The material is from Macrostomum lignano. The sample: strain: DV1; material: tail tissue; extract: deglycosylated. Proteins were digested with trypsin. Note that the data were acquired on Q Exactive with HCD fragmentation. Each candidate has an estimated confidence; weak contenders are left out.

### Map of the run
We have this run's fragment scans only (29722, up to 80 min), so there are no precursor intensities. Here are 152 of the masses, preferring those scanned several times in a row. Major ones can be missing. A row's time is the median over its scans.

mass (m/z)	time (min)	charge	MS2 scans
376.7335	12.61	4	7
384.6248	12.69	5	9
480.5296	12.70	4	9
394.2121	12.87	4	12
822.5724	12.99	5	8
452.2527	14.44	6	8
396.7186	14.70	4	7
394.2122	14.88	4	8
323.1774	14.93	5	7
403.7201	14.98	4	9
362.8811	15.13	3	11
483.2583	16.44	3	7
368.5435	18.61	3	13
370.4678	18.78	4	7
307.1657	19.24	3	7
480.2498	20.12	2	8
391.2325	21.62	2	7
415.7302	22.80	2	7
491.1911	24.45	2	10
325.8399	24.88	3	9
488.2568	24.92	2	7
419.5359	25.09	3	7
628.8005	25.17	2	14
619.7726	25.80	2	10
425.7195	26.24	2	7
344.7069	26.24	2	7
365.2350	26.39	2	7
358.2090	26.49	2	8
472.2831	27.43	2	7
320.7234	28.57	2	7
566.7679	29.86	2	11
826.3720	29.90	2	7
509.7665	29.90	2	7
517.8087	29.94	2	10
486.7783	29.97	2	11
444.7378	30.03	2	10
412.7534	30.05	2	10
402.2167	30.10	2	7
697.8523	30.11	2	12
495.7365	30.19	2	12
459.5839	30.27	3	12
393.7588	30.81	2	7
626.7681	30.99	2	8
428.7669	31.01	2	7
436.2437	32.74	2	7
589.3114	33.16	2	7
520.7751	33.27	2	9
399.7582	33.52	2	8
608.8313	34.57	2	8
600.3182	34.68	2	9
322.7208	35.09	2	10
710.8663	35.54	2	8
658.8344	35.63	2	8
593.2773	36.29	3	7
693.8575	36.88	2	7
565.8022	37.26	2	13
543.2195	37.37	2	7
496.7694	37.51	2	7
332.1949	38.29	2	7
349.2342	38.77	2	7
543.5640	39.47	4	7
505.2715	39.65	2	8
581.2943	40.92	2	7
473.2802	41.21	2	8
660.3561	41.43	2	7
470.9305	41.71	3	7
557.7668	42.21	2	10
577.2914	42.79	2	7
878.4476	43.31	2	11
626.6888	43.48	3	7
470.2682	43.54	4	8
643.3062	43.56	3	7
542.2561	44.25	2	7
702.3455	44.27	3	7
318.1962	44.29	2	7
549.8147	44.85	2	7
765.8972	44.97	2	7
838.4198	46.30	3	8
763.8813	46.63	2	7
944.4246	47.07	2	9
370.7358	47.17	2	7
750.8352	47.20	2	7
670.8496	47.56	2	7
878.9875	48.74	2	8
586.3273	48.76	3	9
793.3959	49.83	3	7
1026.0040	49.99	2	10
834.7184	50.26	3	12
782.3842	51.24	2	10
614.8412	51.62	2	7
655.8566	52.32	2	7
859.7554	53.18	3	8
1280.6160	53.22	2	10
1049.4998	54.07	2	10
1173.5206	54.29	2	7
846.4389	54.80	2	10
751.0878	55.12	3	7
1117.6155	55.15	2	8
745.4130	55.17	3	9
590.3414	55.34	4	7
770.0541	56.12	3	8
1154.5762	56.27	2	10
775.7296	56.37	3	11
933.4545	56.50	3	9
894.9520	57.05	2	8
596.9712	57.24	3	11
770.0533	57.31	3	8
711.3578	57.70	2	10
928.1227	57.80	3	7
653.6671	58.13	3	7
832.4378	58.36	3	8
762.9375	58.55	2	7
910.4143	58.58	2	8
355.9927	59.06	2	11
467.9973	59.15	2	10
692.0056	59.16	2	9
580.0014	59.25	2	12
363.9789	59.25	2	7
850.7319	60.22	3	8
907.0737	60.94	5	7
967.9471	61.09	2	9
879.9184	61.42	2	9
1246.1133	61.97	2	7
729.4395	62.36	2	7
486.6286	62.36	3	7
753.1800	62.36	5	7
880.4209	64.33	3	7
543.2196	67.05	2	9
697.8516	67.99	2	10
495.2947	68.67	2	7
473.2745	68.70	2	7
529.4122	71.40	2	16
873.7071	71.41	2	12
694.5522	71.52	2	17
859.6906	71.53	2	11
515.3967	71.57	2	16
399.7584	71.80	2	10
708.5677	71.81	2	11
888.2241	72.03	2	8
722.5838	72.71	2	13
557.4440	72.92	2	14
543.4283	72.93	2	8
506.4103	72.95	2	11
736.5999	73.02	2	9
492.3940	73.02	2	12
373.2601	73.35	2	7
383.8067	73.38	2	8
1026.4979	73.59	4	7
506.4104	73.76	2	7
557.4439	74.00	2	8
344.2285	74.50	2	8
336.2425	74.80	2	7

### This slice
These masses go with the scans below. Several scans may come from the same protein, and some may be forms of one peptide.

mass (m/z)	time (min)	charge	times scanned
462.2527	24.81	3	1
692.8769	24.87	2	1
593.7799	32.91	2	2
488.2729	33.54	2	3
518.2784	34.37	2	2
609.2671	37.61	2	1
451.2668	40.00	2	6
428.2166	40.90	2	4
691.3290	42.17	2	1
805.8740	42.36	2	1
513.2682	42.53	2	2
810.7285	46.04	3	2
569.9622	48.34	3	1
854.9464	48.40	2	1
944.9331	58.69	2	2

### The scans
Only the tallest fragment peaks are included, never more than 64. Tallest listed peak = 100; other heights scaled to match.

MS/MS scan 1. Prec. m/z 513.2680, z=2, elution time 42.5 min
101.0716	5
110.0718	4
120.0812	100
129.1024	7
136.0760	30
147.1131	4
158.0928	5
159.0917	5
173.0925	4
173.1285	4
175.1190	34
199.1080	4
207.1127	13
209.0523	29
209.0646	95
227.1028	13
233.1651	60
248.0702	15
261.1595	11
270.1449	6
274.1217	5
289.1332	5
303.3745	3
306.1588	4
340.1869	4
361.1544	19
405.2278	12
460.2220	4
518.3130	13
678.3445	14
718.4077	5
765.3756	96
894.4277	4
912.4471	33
Ions assigned:
- 175.1190: y1
- 306.1588: y2
- 405.2278: y3
- 518.3130: y4
- 678.3445: y5
- 765.3756: y6
- 912.4471: y7
- 261.1595: b2
- 158.0928: y1-NH3
- 289.1332: y2-NH3
- 894.4277: y7-H2O
- 233.1651: a2
- 248.0702: SC[Carbamidomethyl] internal
- 274.1217: C[Carbamidomethyl]L internal
- 361.1544: SC[Carbamidomethyl]L internal
- 460.2220: SC[Carbamidomethyl]LV internal
- 120.0812: imm. F
Sequences that fit:
  IFSC[Carbamidomethyl]LVMR 99%
Source protein: Calpain-3 (BOX15_Mlig019924g1, A0A267EIH1)

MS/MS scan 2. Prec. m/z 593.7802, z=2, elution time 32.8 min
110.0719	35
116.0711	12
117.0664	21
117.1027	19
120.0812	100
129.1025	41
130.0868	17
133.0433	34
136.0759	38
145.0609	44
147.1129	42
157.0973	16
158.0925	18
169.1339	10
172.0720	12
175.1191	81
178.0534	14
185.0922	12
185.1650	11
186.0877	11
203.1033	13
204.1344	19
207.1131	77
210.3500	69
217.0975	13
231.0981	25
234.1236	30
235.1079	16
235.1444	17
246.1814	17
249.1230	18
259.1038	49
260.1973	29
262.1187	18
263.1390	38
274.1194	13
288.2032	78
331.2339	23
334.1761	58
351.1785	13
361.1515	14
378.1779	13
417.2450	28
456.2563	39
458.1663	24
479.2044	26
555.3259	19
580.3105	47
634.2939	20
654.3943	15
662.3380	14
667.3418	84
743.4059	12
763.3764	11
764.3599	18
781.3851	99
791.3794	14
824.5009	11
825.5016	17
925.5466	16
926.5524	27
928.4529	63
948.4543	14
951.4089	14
Ions assigned:
- 175.1191: y1
- 288.2032: y2
- 417.2450: y3
- 580.3105: y4
- 667.3418: y5
- 334.1761: y5(2+)
- 781.3851: y6
- 928.4529: y7
- 145.0609: b2
- 259.1038: b3
- 158.0925: y1-NH3
- 763.3764: y6-H2O
- 764.3599: y6-NH3
- 117.0664: a2
- 172.0720: GN internal
- 234.1236: NF-CO internal
- 262.1187: NF internal
- 120.0812: imm. F
- 136.0759: imm. Y
Sequences that fit:
  SGNFNSYELR 99%
Source protein: Calpain-3 (BOX15_Mlig019924g1, A0A267EIH1)

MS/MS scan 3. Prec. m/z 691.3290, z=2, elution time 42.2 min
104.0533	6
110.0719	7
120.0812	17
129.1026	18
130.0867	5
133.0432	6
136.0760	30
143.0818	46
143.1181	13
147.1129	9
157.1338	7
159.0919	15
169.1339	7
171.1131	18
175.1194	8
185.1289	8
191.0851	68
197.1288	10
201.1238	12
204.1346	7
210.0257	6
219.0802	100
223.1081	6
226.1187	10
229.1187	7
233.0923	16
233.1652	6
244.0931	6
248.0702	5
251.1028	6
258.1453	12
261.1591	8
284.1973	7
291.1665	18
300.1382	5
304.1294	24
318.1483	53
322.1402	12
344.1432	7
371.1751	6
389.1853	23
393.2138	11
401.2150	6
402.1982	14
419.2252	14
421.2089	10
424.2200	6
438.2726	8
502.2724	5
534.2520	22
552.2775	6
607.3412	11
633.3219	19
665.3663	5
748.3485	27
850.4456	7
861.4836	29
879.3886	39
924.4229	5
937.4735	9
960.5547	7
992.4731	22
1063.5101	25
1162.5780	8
Ions assigned:
- 147.1129: y1
- 204.1346: y2
- 291.1665: y3
- 419.2252: y4
- 534.2520: y5
- 879.3886: y8
- 992.4731: y9
- 1063.5101: y10
- 1162.5780: y11
- 219.0802: b2
- 318.1483: b3
- 389.1853: b4
- 502.2724: b5
- 129.1026: y1-H2O
- 130.0867: y1-NH3
- 401.2150: y4-H2O
- 402.1982: y4-NH3
- 300.1382: b3-H2O
- 371.1751: b4-H2O
- 191.0851: a2
- 143.1181: VA-CO internal
- 157.1338: AL-CO internal
- 171.1131: VA internal
- 185.1289: AL internal
- 244.0931: DQ internal
- 284.1973: VAL internal
- 104.0533: imm. M
Sequences that fit:
  SMVALMDVDQSGK selected as M+1 99%
Source protein: Calpain-3 (BOX15_Mlig019924g1, A0A267EIH1)

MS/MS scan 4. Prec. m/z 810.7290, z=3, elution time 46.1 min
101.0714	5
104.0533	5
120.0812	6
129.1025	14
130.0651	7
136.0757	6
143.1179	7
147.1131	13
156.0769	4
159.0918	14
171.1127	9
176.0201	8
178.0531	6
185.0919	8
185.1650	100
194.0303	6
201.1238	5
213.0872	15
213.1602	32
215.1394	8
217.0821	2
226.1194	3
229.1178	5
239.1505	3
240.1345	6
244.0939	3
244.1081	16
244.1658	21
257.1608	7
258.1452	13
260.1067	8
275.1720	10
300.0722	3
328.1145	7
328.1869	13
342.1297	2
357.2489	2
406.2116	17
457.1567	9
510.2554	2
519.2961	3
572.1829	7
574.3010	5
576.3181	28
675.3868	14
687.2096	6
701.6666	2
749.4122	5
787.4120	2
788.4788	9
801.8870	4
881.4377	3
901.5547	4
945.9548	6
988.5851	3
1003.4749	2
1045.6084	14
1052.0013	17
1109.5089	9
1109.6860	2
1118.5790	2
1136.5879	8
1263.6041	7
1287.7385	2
Ions assigned:
- 147.1131: y1
- 275.1720: y2
- 406.2116: y3
- 519.2961: y4
- 576.3181: y5
- 675.3868: y6
- 901.5547: y8
- 988.5851: y9
- 1045.6084: y10
- 1287.7385: y12
- 881.4377: y16(2+)
- 945.9548: y17(2+)
- 1003.4749: y18(2+)
- 1052.0013: y19(2+)
- 701.6666: y19(3+)
- 1109.5089: y20(2+)
- 213.1602: b2
- 328.1869: b3
- 129.1025: y1-H2O
- 257.1608: y2-H2O
- 258.1452: y2-NH3
- 185.1650: a2
- 143.1179: GL-CO internal
- 171.1127: GL internal
- 185.0919: DP-CO internal
- 201.1238: SI internal
- 213.0872: DP internal
- 229.1178: ID internal
- 244.0939: EN internal
- 260.1067: MQ internal
- 328.1145: DPD internal
- 342.1297: PDE internal
- 457.1567: DPDE internal
- 572.1829: PDEDD internal
- 687.2096: PDEDDD internal
- 101.0714: imm. Q
- 104.0533: imm. M
Sequences that fit:
  VIDPDEDDDENKGSIIVGLMQK 99%
Source protein: Calpain-3 (BOX15_Mlig019924g1, A0A267EIH1)

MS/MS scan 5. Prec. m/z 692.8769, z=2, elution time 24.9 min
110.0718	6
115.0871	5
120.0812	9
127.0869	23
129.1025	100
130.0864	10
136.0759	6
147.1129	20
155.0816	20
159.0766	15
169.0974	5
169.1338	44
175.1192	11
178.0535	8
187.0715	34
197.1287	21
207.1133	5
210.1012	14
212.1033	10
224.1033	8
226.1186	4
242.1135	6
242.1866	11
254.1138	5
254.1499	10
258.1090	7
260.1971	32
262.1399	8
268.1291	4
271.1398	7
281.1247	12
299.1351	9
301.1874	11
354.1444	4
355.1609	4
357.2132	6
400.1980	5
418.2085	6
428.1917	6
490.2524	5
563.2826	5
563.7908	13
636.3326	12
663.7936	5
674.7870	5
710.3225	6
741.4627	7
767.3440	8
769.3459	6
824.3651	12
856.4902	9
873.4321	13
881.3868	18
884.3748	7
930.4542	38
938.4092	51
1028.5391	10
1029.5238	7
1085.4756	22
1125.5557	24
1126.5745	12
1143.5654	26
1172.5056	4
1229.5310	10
Ions assigned:
- 147.1129: y1
- 260.1971: y2
- 741.4627: y6
- 856.4902: y7
- 1028.5391: y9
- 1143.5654: y10
- 636.3326: y11(2+)
- 242.1866: b2
- 357.2132: b3
- 1125.5557: b10
- 563.2826: b10(2+)
- 129.1025: y1-H2O
- 130.0864: y1-NH3
Sequences that fit:
  IKDGDDRPLDLK 99%
Source protein: Calpain-3 (BOX15_Mlig019924g1, A0A267EIH1)

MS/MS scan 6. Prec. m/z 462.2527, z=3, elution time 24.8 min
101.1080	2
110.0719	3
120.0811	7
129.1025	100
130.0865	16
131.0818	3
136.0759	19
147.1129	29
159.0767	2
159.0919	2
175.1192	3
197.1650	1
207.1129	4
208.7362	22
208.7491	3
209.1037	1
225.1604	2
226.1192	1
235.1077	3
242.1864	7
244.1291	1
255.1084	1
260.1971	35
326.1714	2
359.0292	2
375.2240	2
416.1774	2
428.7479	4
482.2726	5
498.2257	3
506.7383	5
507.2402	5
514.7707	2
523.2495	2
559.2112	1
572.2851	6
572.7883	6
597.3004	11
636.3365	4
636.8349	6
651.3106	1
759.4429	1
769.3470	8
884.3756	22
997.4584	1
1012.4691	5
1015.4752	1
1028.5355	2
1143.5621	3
The same neutral mass as scan 5, in a different charge state and at about the same time. The peaks in common include that scan's b2, y1, y2, y9, y10 and y11(2+).
Ions assigned:
- 147.1129: y1
- 260.1971: y2
- 375.2240: y3
- 428.7479: y7(2+)
- 1028.5355: y9
- 514.7707: y9(2+)
- 1143.5621: y10
- 572.2851: y10(2+)
- 636.3365: y11(2+)
- 242.1864: b2
- 129.1025: y1-H2O
- 130.0865: y1-NH3
- 225.1604: b2-NH3
- 326.1714: PLD internal
- 416.1774: KDGD internal
- 482.2726: DRPL internal
- 101.1080: imm. K
- 572.7883: y10(2+)+i
Sequences that fit:
  IKDGDDRPLDLK 99%
Source protein: Calpain-3 (BOX15_Mlig019924g1, A0A267EIH1)

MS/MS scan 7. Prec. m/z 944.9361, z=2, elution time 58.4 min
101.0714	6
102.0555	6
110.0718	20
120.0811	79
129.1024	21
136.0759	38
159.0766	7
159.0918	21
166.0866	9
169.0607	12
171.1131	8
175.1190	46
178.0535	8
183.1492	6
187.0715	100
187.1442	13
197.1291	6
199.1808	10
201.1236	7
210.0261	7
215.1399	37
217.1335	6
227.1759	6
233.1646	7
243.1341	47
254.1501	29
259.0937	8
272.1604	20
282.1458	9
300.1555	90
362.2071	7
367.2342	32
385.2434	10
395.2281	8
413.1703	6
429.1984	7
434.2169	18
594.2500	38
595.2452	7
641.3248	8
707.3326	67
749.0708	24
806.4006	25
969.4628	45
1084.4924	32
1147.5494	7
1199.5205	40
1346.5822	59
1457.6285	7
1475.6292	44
Ions assigned:
- 175.1190: y1
- 434.2169: y3
- 594.2500: y4
- 707.3326: y5
- 806.4006: y6
- 969.4628: y7
- 1084.4924: y8
- 1199.5205: y9
- 1346.5822: y10
- 1475.6292: y11
- 187.0715: b2
- 300.1555: b3
- 1457.6285: y11-H2O
- 169.0607: b2-H2O
- 282.1458: b3-H2O
- 395.2281: b4-H2O
- 102.0555: a1
- 159.0766: a2
- 272.1604: a3
- 171.1131: GI internal
- 199.1808: II-CO internal
- 215.1399: IE-CO internal
- 227.1759: II internal
- 243.1341: IE internal
- 120.0811: imm. F
- 136.0759: imm. Y
Sequences that fit:
  EGIIEFDDYVLC[Carbamidomethyl]C[Carbamidomethyl]VR selected as M+1 99%
Source protein: Calpain-3 (BOX15_Mlig019924g1, A0A267EIH1)

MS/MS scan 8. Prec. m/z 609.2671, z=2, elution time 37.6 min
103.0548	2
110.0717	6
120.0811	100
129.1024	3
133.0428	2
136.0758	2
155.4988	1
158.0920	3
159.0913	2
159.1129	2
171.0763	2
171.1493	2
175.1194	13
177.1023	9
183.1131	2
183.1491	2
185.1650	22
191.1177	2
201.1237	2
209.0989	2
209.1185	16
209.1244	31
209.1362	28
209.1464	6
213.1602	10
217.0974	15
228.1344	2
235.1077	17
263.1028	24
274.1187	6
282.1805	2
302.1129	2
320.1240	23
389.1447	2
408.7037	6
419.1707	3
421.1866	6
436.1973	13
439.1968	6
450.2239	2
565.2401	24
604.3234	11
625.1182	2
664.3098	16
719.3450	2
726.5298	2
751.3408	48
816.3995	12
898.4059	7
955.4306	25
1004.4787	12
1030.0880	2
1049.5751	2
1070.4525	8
Ions assigned:
- 175.1194: y1
- 436.1973: y3
- 565.2401: y4
- 664.3098: y5
- 751.3408: y6
- 898.4059: y7
- 955.4306: y8
- 1070.4525: y9
- 263.1028: b2
- 320.1240: b3
- 158.0920: y1-NH3
- 419.1707: y3-NH3
- 302.1129: b3-H2O
- 235.1077: a2
- 120.0811: imm. F
- 133.0428: imm. C(cam)
Sequences that fit:
  FDGFSVETC[Carbamidomethyl]R 99%
Source protein: Calpain-3 (BOX15_Mlig019924g1, A0A267EIH1)

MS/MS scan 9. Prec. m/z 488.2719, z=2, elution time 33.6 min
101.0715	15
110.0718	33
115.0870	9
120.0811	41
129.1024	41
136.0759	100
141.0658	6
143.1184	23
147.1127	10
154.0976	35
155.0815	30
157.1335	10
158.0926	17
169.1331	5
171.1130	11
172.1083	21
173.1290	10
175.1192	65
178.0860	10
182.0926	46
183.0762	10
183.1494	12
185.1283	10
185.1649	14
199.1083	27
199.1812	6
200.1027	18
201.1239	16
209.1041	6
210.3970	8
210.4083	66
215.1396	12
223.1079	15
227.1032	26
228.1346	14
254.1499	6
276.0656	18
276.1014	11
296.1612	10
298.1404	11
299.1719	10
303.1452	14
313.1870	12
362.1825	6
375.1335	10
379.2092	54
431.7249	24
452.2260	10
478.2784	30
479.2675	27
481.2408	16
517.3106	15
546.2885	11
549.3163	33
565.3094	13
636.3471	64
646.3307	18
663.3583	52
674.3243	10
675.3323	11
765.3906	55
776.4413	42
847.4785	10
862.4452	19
Ions assigned:
- 175.1192: y1
- 379.2092: y3
- 478.2784: y4
- 549.3163: y5
- 663.3583: y6
- 776.4413: y7
- 847.4785: y8
- 200.1027: b2
- 313.1870: b3
- 158.0926: y1-NH3
- 362.1825: y3-NH3
- 646.3307: y6-NH3
- 182.0926: b2-H2O
- 183.0762: b2-NH3
- 296.1612: b3-NH3
- 481.2408: b5-NH3
- 636.3471: b7-H2O
- 101.0715: a1
- 172.1083: a2
- 479.2675: parent-H2O(2+)
- 143.1184: AV-CO internal
- 157.1335: AL-CO internal
- 171.1130: AV internal
- 185.1283: AL internal
- 228.1346: LN internal
- 299.1719: ALN internal
- 120.0811: imm. F
Sequences that fit:
  QALNAVGFR 99%
Source protein: Calpain-3 (BOX15_Mlig019924g1, A0A267EIH1)
Another precursor seems to contribute: LPEALNYR, 2+, precursor 488.27. Ions: y3 452.2260, y4 565.3094, y6 765.3906, y7 862.4452

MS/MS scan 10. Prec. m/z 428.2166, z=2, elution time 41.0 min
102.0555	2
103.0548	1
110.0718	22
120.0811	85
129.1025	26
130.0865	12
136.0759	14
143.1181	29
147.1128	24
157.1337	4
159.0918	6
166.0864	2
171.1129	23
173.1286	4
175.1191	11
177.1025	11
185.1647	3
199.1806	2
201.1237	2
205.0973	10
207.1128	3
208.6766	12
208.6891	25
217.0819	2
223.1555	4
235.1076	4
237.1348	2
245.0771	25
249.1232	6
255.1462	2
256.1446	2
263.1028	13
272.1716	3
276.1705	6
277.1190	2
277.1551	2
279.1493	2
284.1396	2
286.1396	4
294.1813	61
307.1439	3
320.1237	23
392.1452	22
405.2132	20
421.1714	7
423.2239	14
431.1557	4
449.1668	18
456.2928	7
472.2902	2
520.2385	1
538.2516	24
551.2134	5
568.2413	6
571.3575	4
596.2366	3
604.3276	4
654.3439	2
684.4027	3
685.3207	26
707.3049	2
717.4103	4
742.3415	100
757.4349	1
Ions assigned:
- 147.1128: y1
- 294.1813: y2
- 423.2239: y3
- 538.2516: y4
- 685.3207: y5
- 742.3415: y6
- 171.1129: b2
- 129.1025: y1-H2O
- 130.0865: y1-NH3
- 276.1705: y2-H2O
- 277.1551: y2-NH3
- 405.2132: y3-H2O
- 520.2385: y4-H2O
- 143.1181: a2
- 177.1025: GF-CO internal
- 205.0973: GF internal
- 217.0819: DE-CO internal
- 235.1076: FD-CO internal
- 245.0771: DE internal
- 249.1232: EF-CO internal
- 263.1028: FD internal
- 277.1190: EF internal
- 320.1237: GFD internal
- 392.1452: FDE internal
- 449.1668: GFDE internal
- 102.0555: imm. E
- 120.0811: imm. F
Sequences that fit:
  LGFDEFK 99%
Source protein: Calpain-3 (BOX15_Mlig019924g1, A0A267EIH1)

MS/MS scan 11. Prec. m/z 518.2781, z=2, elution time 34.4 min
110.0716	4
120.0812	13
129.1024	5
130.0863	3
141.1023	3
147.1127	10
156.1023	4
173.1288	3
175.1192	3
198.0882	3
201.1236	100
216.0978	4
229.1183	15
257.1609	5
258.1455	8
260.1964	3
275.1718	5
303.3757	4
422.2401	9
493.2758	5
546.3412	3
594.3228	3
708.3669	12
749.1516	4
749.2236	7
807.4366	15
Ions assigned:
- 147.1127: y1
- 275.1718: y2
- 422.2401: y3
- 493.2758: y4
- 594.3228: y5
- 708.3669: y6
- 807.4366: y7
- 229.1183: b2
- 129.1024: y1-H2O
- 130.0863: y1-NH3
- 257.1609: y2-H2O
- 258.1455: y2-NH3
- 201.1236: a2
- 198.0882: NT-H2O internal
- 216.0978: NT internal
- 120.0812: imm. F
Sequences that fit:
  DIVNTAFQK 99%
Source protein: Calpain-3 (BOX15_Mlig019924g1, A0A267EIH1)

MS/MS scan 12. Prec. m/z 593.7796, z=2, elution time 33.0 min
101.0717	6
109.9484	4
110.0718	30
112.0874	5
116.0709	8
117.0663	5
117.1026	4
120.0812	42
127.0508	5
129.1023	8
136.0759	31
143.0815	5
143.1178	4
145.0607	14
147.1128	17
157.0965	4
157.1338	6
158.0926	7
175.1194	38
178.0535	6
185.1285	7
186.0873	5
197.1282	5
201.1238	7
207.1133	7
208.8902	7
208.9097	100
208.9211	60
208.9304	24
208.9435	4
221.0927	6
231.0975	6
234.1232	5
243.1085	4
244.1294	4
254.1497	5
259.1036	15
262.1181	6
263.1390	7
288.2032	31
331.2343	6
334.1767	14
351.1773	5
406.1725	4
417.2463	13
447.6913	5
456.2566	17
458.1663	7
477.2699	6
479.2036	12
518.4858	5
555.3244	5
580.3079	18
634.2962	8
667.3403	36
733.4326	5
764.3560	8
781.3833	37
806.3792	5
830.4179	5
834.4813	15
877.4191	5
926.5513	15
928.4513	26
Same precursor as scan 2 and at about the same time. Shared peaks include scan 2's y1, y2, y3, y4, y5, y5(2+), y6 and y7.
Ions assigned:
- 175.1194: y1
- 288.2032: y2
- 417.2463: y3
- 580.3079: y4
- 667.3403: y5
- 334.1767: y5(2+)
- 781.3833: y6
- 928.4513: y7
- 145.0607: b2
- 259.1036: b3
- 406.1725: b4
- 158.0926: y1-NH3
- 764.3560: y6-NH3
- 127.0508: b2-H2O
- 117.0663: a2
- 234.1232: NF-CO internal
- 262.1181: NF internal
- 112.0874: imm. R-NH3
- 120.0812: imm. F
- 136.0759: imm. Y
Sequences that fit:
  SGNFNSYELR 99%
Source protein: Calpain-3 (BOX15_Mlig019924g1, A0A267EIH1)

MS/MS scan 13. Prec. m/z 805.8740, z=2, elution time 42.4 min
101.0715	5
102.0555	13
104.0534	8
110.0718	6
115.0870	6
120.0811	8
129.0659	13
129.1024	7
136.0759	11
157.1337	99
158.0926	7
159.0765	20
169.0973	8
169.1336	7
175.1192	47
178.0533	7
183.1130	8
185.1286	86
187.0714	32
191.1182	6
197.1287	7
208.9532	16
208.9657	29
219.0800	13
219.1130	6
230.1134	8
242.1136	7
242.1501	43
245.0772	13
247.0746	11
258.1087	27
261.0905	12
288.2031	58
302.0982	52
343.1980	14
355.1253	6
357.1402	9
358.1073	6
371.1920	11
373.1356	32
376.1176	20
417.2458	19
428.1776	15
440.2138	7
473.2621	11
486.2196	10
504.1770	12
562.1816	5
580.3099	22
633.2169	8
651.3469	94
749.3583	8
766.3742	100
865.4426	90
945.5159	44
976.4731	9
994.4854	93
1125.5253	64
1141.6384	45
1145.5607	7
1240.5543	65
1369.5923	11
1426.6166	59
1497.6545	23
Ions assigned:
- 175.1192: y1
- 288.2031: y2
- 417.2458: y3
- 580.3099: y4
- 651.3469: y5
- 766.3742: y6
- 865.4426: y7
- 994.4854: y8
- 1125.5253: y9
- 1240.5543: y10
- 1369.5923: y11
- 1426.6166: y12
- 1497.6545: y13
- 185.1286: b2
- 242.1501: b3
- 371.1920: b4
- 486.2196: b5
- 158.0926: y1-NH3
- 976.4731: y8-H2O
- 157.1337: a2
- 343.1980: a4
- 101.0715: AG-CO internal
- 129.0659: AG internal
- 159.0765: GE-CO internal
- 187.0714: GE internal
- 219.0800: DM-CO internal
- 245.0772: ED internal
- 247.0746: DM internal
- 258.1087: AGE internal
- 261.0905: ME internal
- 302.0982: GED internal
- 358.1073: EDM-H2O internal
- 373.1356: AGED internal
- 376.1176: EDM internal
- 102.0555: imm. E
- 104.0534: imm. M
- 136.0759: imm. Y
Sequences that fit:
  IAGEDMEVDAYELR 99%
Source protein: Calpain-3 (BOX15_Mlig019924g1, A0A267EIH1)

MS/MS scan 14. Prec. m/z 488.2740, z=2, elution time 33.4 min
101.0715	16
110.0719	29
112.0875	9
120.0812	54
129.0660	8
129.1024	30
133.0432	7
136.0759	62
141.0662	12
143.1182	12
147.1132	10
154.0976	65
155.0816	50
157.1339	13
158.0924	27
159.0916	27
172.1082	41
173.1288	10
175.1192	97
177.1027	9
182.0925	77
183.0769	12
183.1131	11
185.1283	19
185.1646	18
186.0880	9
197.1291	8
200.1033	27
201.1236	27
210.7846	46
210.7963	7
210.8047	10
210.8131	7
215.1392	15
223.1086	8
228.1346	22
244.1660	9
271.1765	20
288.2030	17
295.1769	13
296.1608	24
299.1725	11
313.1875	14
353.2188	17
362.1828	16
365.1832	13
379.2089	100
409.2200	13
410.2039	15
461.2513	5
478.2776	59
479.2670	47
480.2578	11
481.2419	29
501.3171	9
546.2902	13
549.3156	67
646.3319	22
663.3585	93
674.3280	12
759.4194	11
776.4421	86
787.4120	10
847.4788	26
The same precursor as scan 9 and at about the same time. The peaks in common include scan 9's b3, y1, y3, y4, y5, y6, y7 and y8.
Ions assigned:
- 175.1192: y1
- 379.2089: y3
- 478.2776: y4
- 549.3156: y5
- 663.3585: y6
- 776.4421: y7
- 847.4788: y8
- 200.1033: b2
- 313.1875: b3
- 158.0924: y1-NH3
- 362.1828: y3-NH3
- 461.2513: y4-NH3
- 646.3319: y6-NH3
- 759.4194: y7-NH3
- 182.0925: b2-H2O
- 183.0769: b2-NH3
- 295.1769: b3-H2O
- 296.1608: b3-NH3
- 409.2200: b4-H2O
- 410.2039: b4-NH3
- 480.2578: b5-H2O
- 481.2419: b5-NH3
- 101.0715: a1
- 172.1082: a2
- 479.2670: parent-H2O(2+)
- 157.1339: AL-CO internal
- 185.1283: AL internal
- 186.0880: NA internal
- 228.1346: LN internal
- 299.1725: ALN internal
- 112.0875: imm. R-NH3
- 120.0812: imm. F
Sequences that fit:
  QALNAVGFR 99%
Source protein: Calpain-3 (BOX15_Mlig019924g1, A0A267EIH1)

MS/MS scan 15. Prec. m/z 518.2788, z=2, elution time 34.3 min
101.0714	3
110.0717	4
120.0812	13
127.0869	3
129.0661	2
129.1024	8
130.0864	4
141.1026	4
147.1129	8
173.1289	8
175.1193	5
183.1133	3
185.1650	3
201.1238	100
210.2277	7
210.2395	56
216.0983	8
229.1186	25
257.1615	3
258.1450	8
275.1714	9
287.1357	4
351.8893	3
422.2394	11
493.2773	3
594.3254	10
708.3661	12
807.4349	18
Same precursor as scan 11 and at about the same time. Recurring here: scan 11's b2, y1, y2, y3, y4, y5, y6 and y7.
Ions assigned:
- 147.1129: y1
- 275.1714: y2
- 422.2394: y3
- 493.2773: y4
- 594.3254: y5
- 708.3661: y6
- 807.4349: y7
- 229.1186: b2
- 129.1024: y1-H2O
- 130.0864: y1-NH3
- 257.1615: y2-H2O
- 258.1450: y2-NH3
- 201.1238: a2
- 216.0983: NT internal
- 287.1357: NTA internal
- 101.0714: imm. Q
- 120.0812: imm. F
Sequences that fit:
  DIVNTAFQK 99%
Source protein: Calpain-3 (BOX15_Mlig019924g1, A0A267EIH1)

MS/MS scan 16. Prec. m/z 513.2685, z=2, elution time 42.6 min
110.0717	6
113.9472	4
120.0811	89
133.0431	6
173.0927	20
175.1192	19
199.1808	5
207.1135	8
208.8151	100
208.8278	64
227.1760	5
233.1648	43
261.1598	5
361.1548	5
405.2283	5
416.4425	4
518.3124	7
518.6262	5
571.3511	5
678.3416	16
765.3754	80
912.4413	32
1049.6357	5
Same precursor as scan 1 and at about the same time. The peaks in common include that scan's b2, y1, y3, y4, y5, y6 and y7.
Ions assigned:
- 175.1192: y1
- 405.2283: y3
- 518.3124: y4
- 678.3416: y5
- 765.3754: y6
- 912.4413: y7
- 261.1598: b2
- 233.1648: a2
- 361.1548: SC[Carbamidomethyl]L internal
- 120.0811: imm. F
- 133.0431: imm. C(cam)
Sequences that fit:
  IFSC[Carbamidomethyl]LVMR 99%
Source protein: Calpain-3 (BOX15_Mlig019924g1, A0A267EIH1)

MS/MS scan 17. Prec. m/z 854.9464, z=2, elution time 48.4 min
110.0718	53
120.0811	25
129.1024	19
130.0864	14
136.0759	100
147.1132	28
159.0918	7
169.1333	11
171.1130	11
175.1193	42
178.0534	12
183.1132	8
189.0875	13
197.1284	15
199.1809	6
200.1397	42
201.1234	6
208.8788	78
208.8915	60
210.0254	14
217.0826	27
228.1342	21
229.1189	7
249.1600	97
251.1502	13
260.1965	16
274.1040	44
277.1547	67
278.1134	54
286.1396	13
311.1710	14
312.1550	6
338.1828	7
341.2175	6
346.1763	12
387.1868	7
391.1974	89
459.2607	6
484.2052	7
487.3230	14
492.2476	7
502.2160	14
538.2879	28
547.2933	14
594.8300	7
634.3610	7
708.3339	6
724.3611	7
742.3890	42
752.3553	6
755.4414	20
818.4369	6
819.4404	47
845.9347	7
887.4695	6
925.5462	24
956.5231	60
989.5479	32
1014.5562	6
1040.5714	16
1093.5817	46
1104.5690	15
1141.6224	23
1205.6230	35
Ions assigned:
- 175.1193: y1
- 338.1828: y2
- 742.3890: y6
- 956.5231: y8
- 1093.5817: y9
- 547.2933: y9(2+)
- 217.0826: b2
- 274.1040: b3
- 387.1868: b4
- 502.2160: b5
- 752.3553: b7
- 538.2879: y9-H2O(2+)
- 594.8300: y10-H2O(2+)
- 484.2052: b5-H2O
- 189.0875: a2
- 724.3611: a7
- 845.9347: parent-NH3(2+)
- 286.1396: GLD internal
- 110.0718: imm. H
- 136.0759: imm. Y
Sequences that fit:
  SEGLDLHTIGYAIYR selected as M+1 90%
Source protein: Calpain-3 (BOX15_Mlig019924g1, A0A267EIH1)

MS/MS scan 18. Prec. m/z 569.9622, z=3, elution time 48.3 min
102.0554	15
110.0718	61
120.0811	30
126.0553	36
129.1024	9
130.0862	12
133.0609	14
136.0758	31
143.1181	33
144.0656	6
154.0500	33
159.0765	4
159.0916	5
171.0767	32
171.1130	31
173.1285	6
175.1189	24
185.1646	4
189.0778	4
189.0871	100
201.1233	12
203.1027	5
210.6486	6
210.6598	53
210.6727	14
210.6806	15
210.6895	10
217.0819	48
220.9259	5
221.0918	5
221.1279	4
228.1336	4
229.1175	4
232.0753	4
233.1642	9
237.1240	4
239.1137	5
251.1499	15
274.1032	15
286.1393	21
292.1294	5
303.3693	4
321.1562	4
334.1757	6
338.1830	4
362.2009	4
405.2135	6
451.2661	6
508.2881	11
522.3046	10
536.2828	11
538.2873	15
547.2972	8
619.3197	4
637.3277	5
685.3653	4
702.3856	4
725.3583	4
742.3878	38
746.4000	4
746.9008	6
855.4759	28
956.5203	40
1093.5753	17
Ions assigned:
- 175.1189: y1
- 338.1830: y2
- 451.2661: y3
- 522.3046: y4
- 685.3653: y5
- 742.3878: y6
- 855.4759: y7
- 956.5203: y8
- 1093.5753: y9
- 547.2972: y9(2+)
- 746.4000: y13(2+)
- 217.0819: b2
- 274.1032: b3
- 321.1562: y2-NH3
- 725.3583: y6-NH3
- 538.2873: y9-H2O(2+)
- 189.0871: a2
- 143.1181: GL-CO internal
- 171.1130: GL internal
- 201.1233: LD-CO internal
- 221.0918: GY internal
- 229.1175: LD internal
- 239.1137: HT internal
- 251.1499: LH internal
- 286.1393: GLD internal
- 292.1294: GYA internal
- 334.1757: IGY internal
- 405.2135: IGYA internal
- 102.0554: imm. E
- 110.0718: imm. H
- 136.0758: imm. Y
- 746.9008: y13(2+)+i
Sequences that fit:
  SEGLDLHTIGYAIYR 99%
Source protein: Calpain-3 (BOX15_Mlig019924g1, A0A267EIH1)

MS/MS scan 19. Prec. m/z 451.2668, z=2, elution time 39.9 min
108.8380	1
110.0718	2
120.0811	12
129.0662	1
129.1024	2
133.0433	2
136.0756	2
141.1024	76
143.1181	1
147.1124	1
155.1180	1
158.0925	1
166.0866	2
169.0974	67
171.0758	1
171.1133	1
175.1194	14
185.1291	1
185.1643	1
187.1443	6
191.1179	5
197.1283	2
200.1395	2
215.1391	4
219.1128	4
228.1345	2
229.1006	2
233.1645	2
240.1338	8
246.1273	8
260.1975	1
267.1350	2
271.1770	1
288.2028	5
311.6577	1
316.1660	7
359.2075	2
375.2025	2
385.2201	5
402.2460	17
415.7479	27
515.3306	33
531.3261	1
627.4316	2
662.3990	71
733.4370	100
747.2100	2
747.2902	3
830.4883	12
Ions assigned:
- 175.1194: y1
- 288.2028: y2
- 402.2460: y3
- 515.3306: y4
- 662.3990: y5
- 733.4370: y6
- 830.4883: y7
- 415.7479: y7(2+)
- 169.0974: b2
- 240.1338: b3
- 158.0925: y1-NH3
- 271.1770: y2-NH3
- 385.2201: y3-NH3
- 141.1024: a2
- 191.1179: AF-CO internal
- 200.1395: IN-CO internal
- 219.1128: AF internal
- 228.1345: IN internal
- 316.1660: PAF internal
- 375.2025: FIN internal
- 120.0811: imm. F
Sequences that fit:
  APAFINLR 99%
Source protein: Calpain-3 (BOX15_Mlig019924g1, A0A267EIH1)

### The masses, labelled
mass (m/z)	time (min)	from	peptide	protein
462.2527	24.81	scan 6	IKDGDDRPLDLK	Calpain-3 (A0A267EIH1)
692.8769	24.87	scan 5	IKDGDDRPLDLK	Calpain-3 (A0A267EIH1)
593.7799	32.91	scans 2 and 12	SGNFNSYELR	Calpain-3 (A0A267EIH1)
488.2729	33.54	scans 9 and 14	QALNAVGFR	Calpain-3 (A0A267EIH1)
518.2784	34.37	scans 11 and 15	DIVNTAFQK	Calpain-3 (A0A267EIH1)
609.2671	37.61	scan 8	FDGFSVETC[Carbamidomethyl]R	Calpain-3 (A0A267EIH1)
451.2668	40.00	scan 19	APAFINLR	Calpain-3 (A0A267EIH1)
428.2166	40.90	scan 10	LGFDEFK	Calpain-3 (A0A267EIH1)
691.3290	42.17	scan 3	SMVALMDVDQSGK selected as M+1	Calpain-3 (A0A267EIH1)
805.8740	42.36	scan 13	IAGEDMEVDAYELR	Calpain-3 (A0A267EIH1)
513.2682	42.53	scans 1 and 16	IFSC[Carbamidomethyl]LVMR	Calpain-3 (A0A267EIH1)
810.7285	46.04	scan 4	VIDPDEDDDENKGSIIVGLMQK	Calpain-3 (A0A267EIH1)
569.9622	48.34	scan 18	SEGLDLHTIGYAIYR	Calpain-3 (A0A267EIH1)
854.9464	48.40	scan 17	SEGLDLHTIGYAIYR selected as M+1	Calpain-3 (A0A267EIH1)
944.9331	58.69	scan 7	EGIIEFDDYVLC[Carbamidomethyl]C[Carbamidomethyl]VR selected as M+1	Calpain-3 (A0A267EIH1)

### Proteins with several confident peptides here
- Scans 1, 2, 3, 4, 5, 6, 7, 8, 9, 10, 11, 12, 13, 14, 15, 16, 17, 18 and 19: 13 peptides of Calpain-3 (BOX15_Mlig019924g1, A0A267EIH1). These scans cover residues 406-427, 434-460, 471-478, 554-576, 580-609, 630-648, 653-660 and 665-679 of its 712 residues.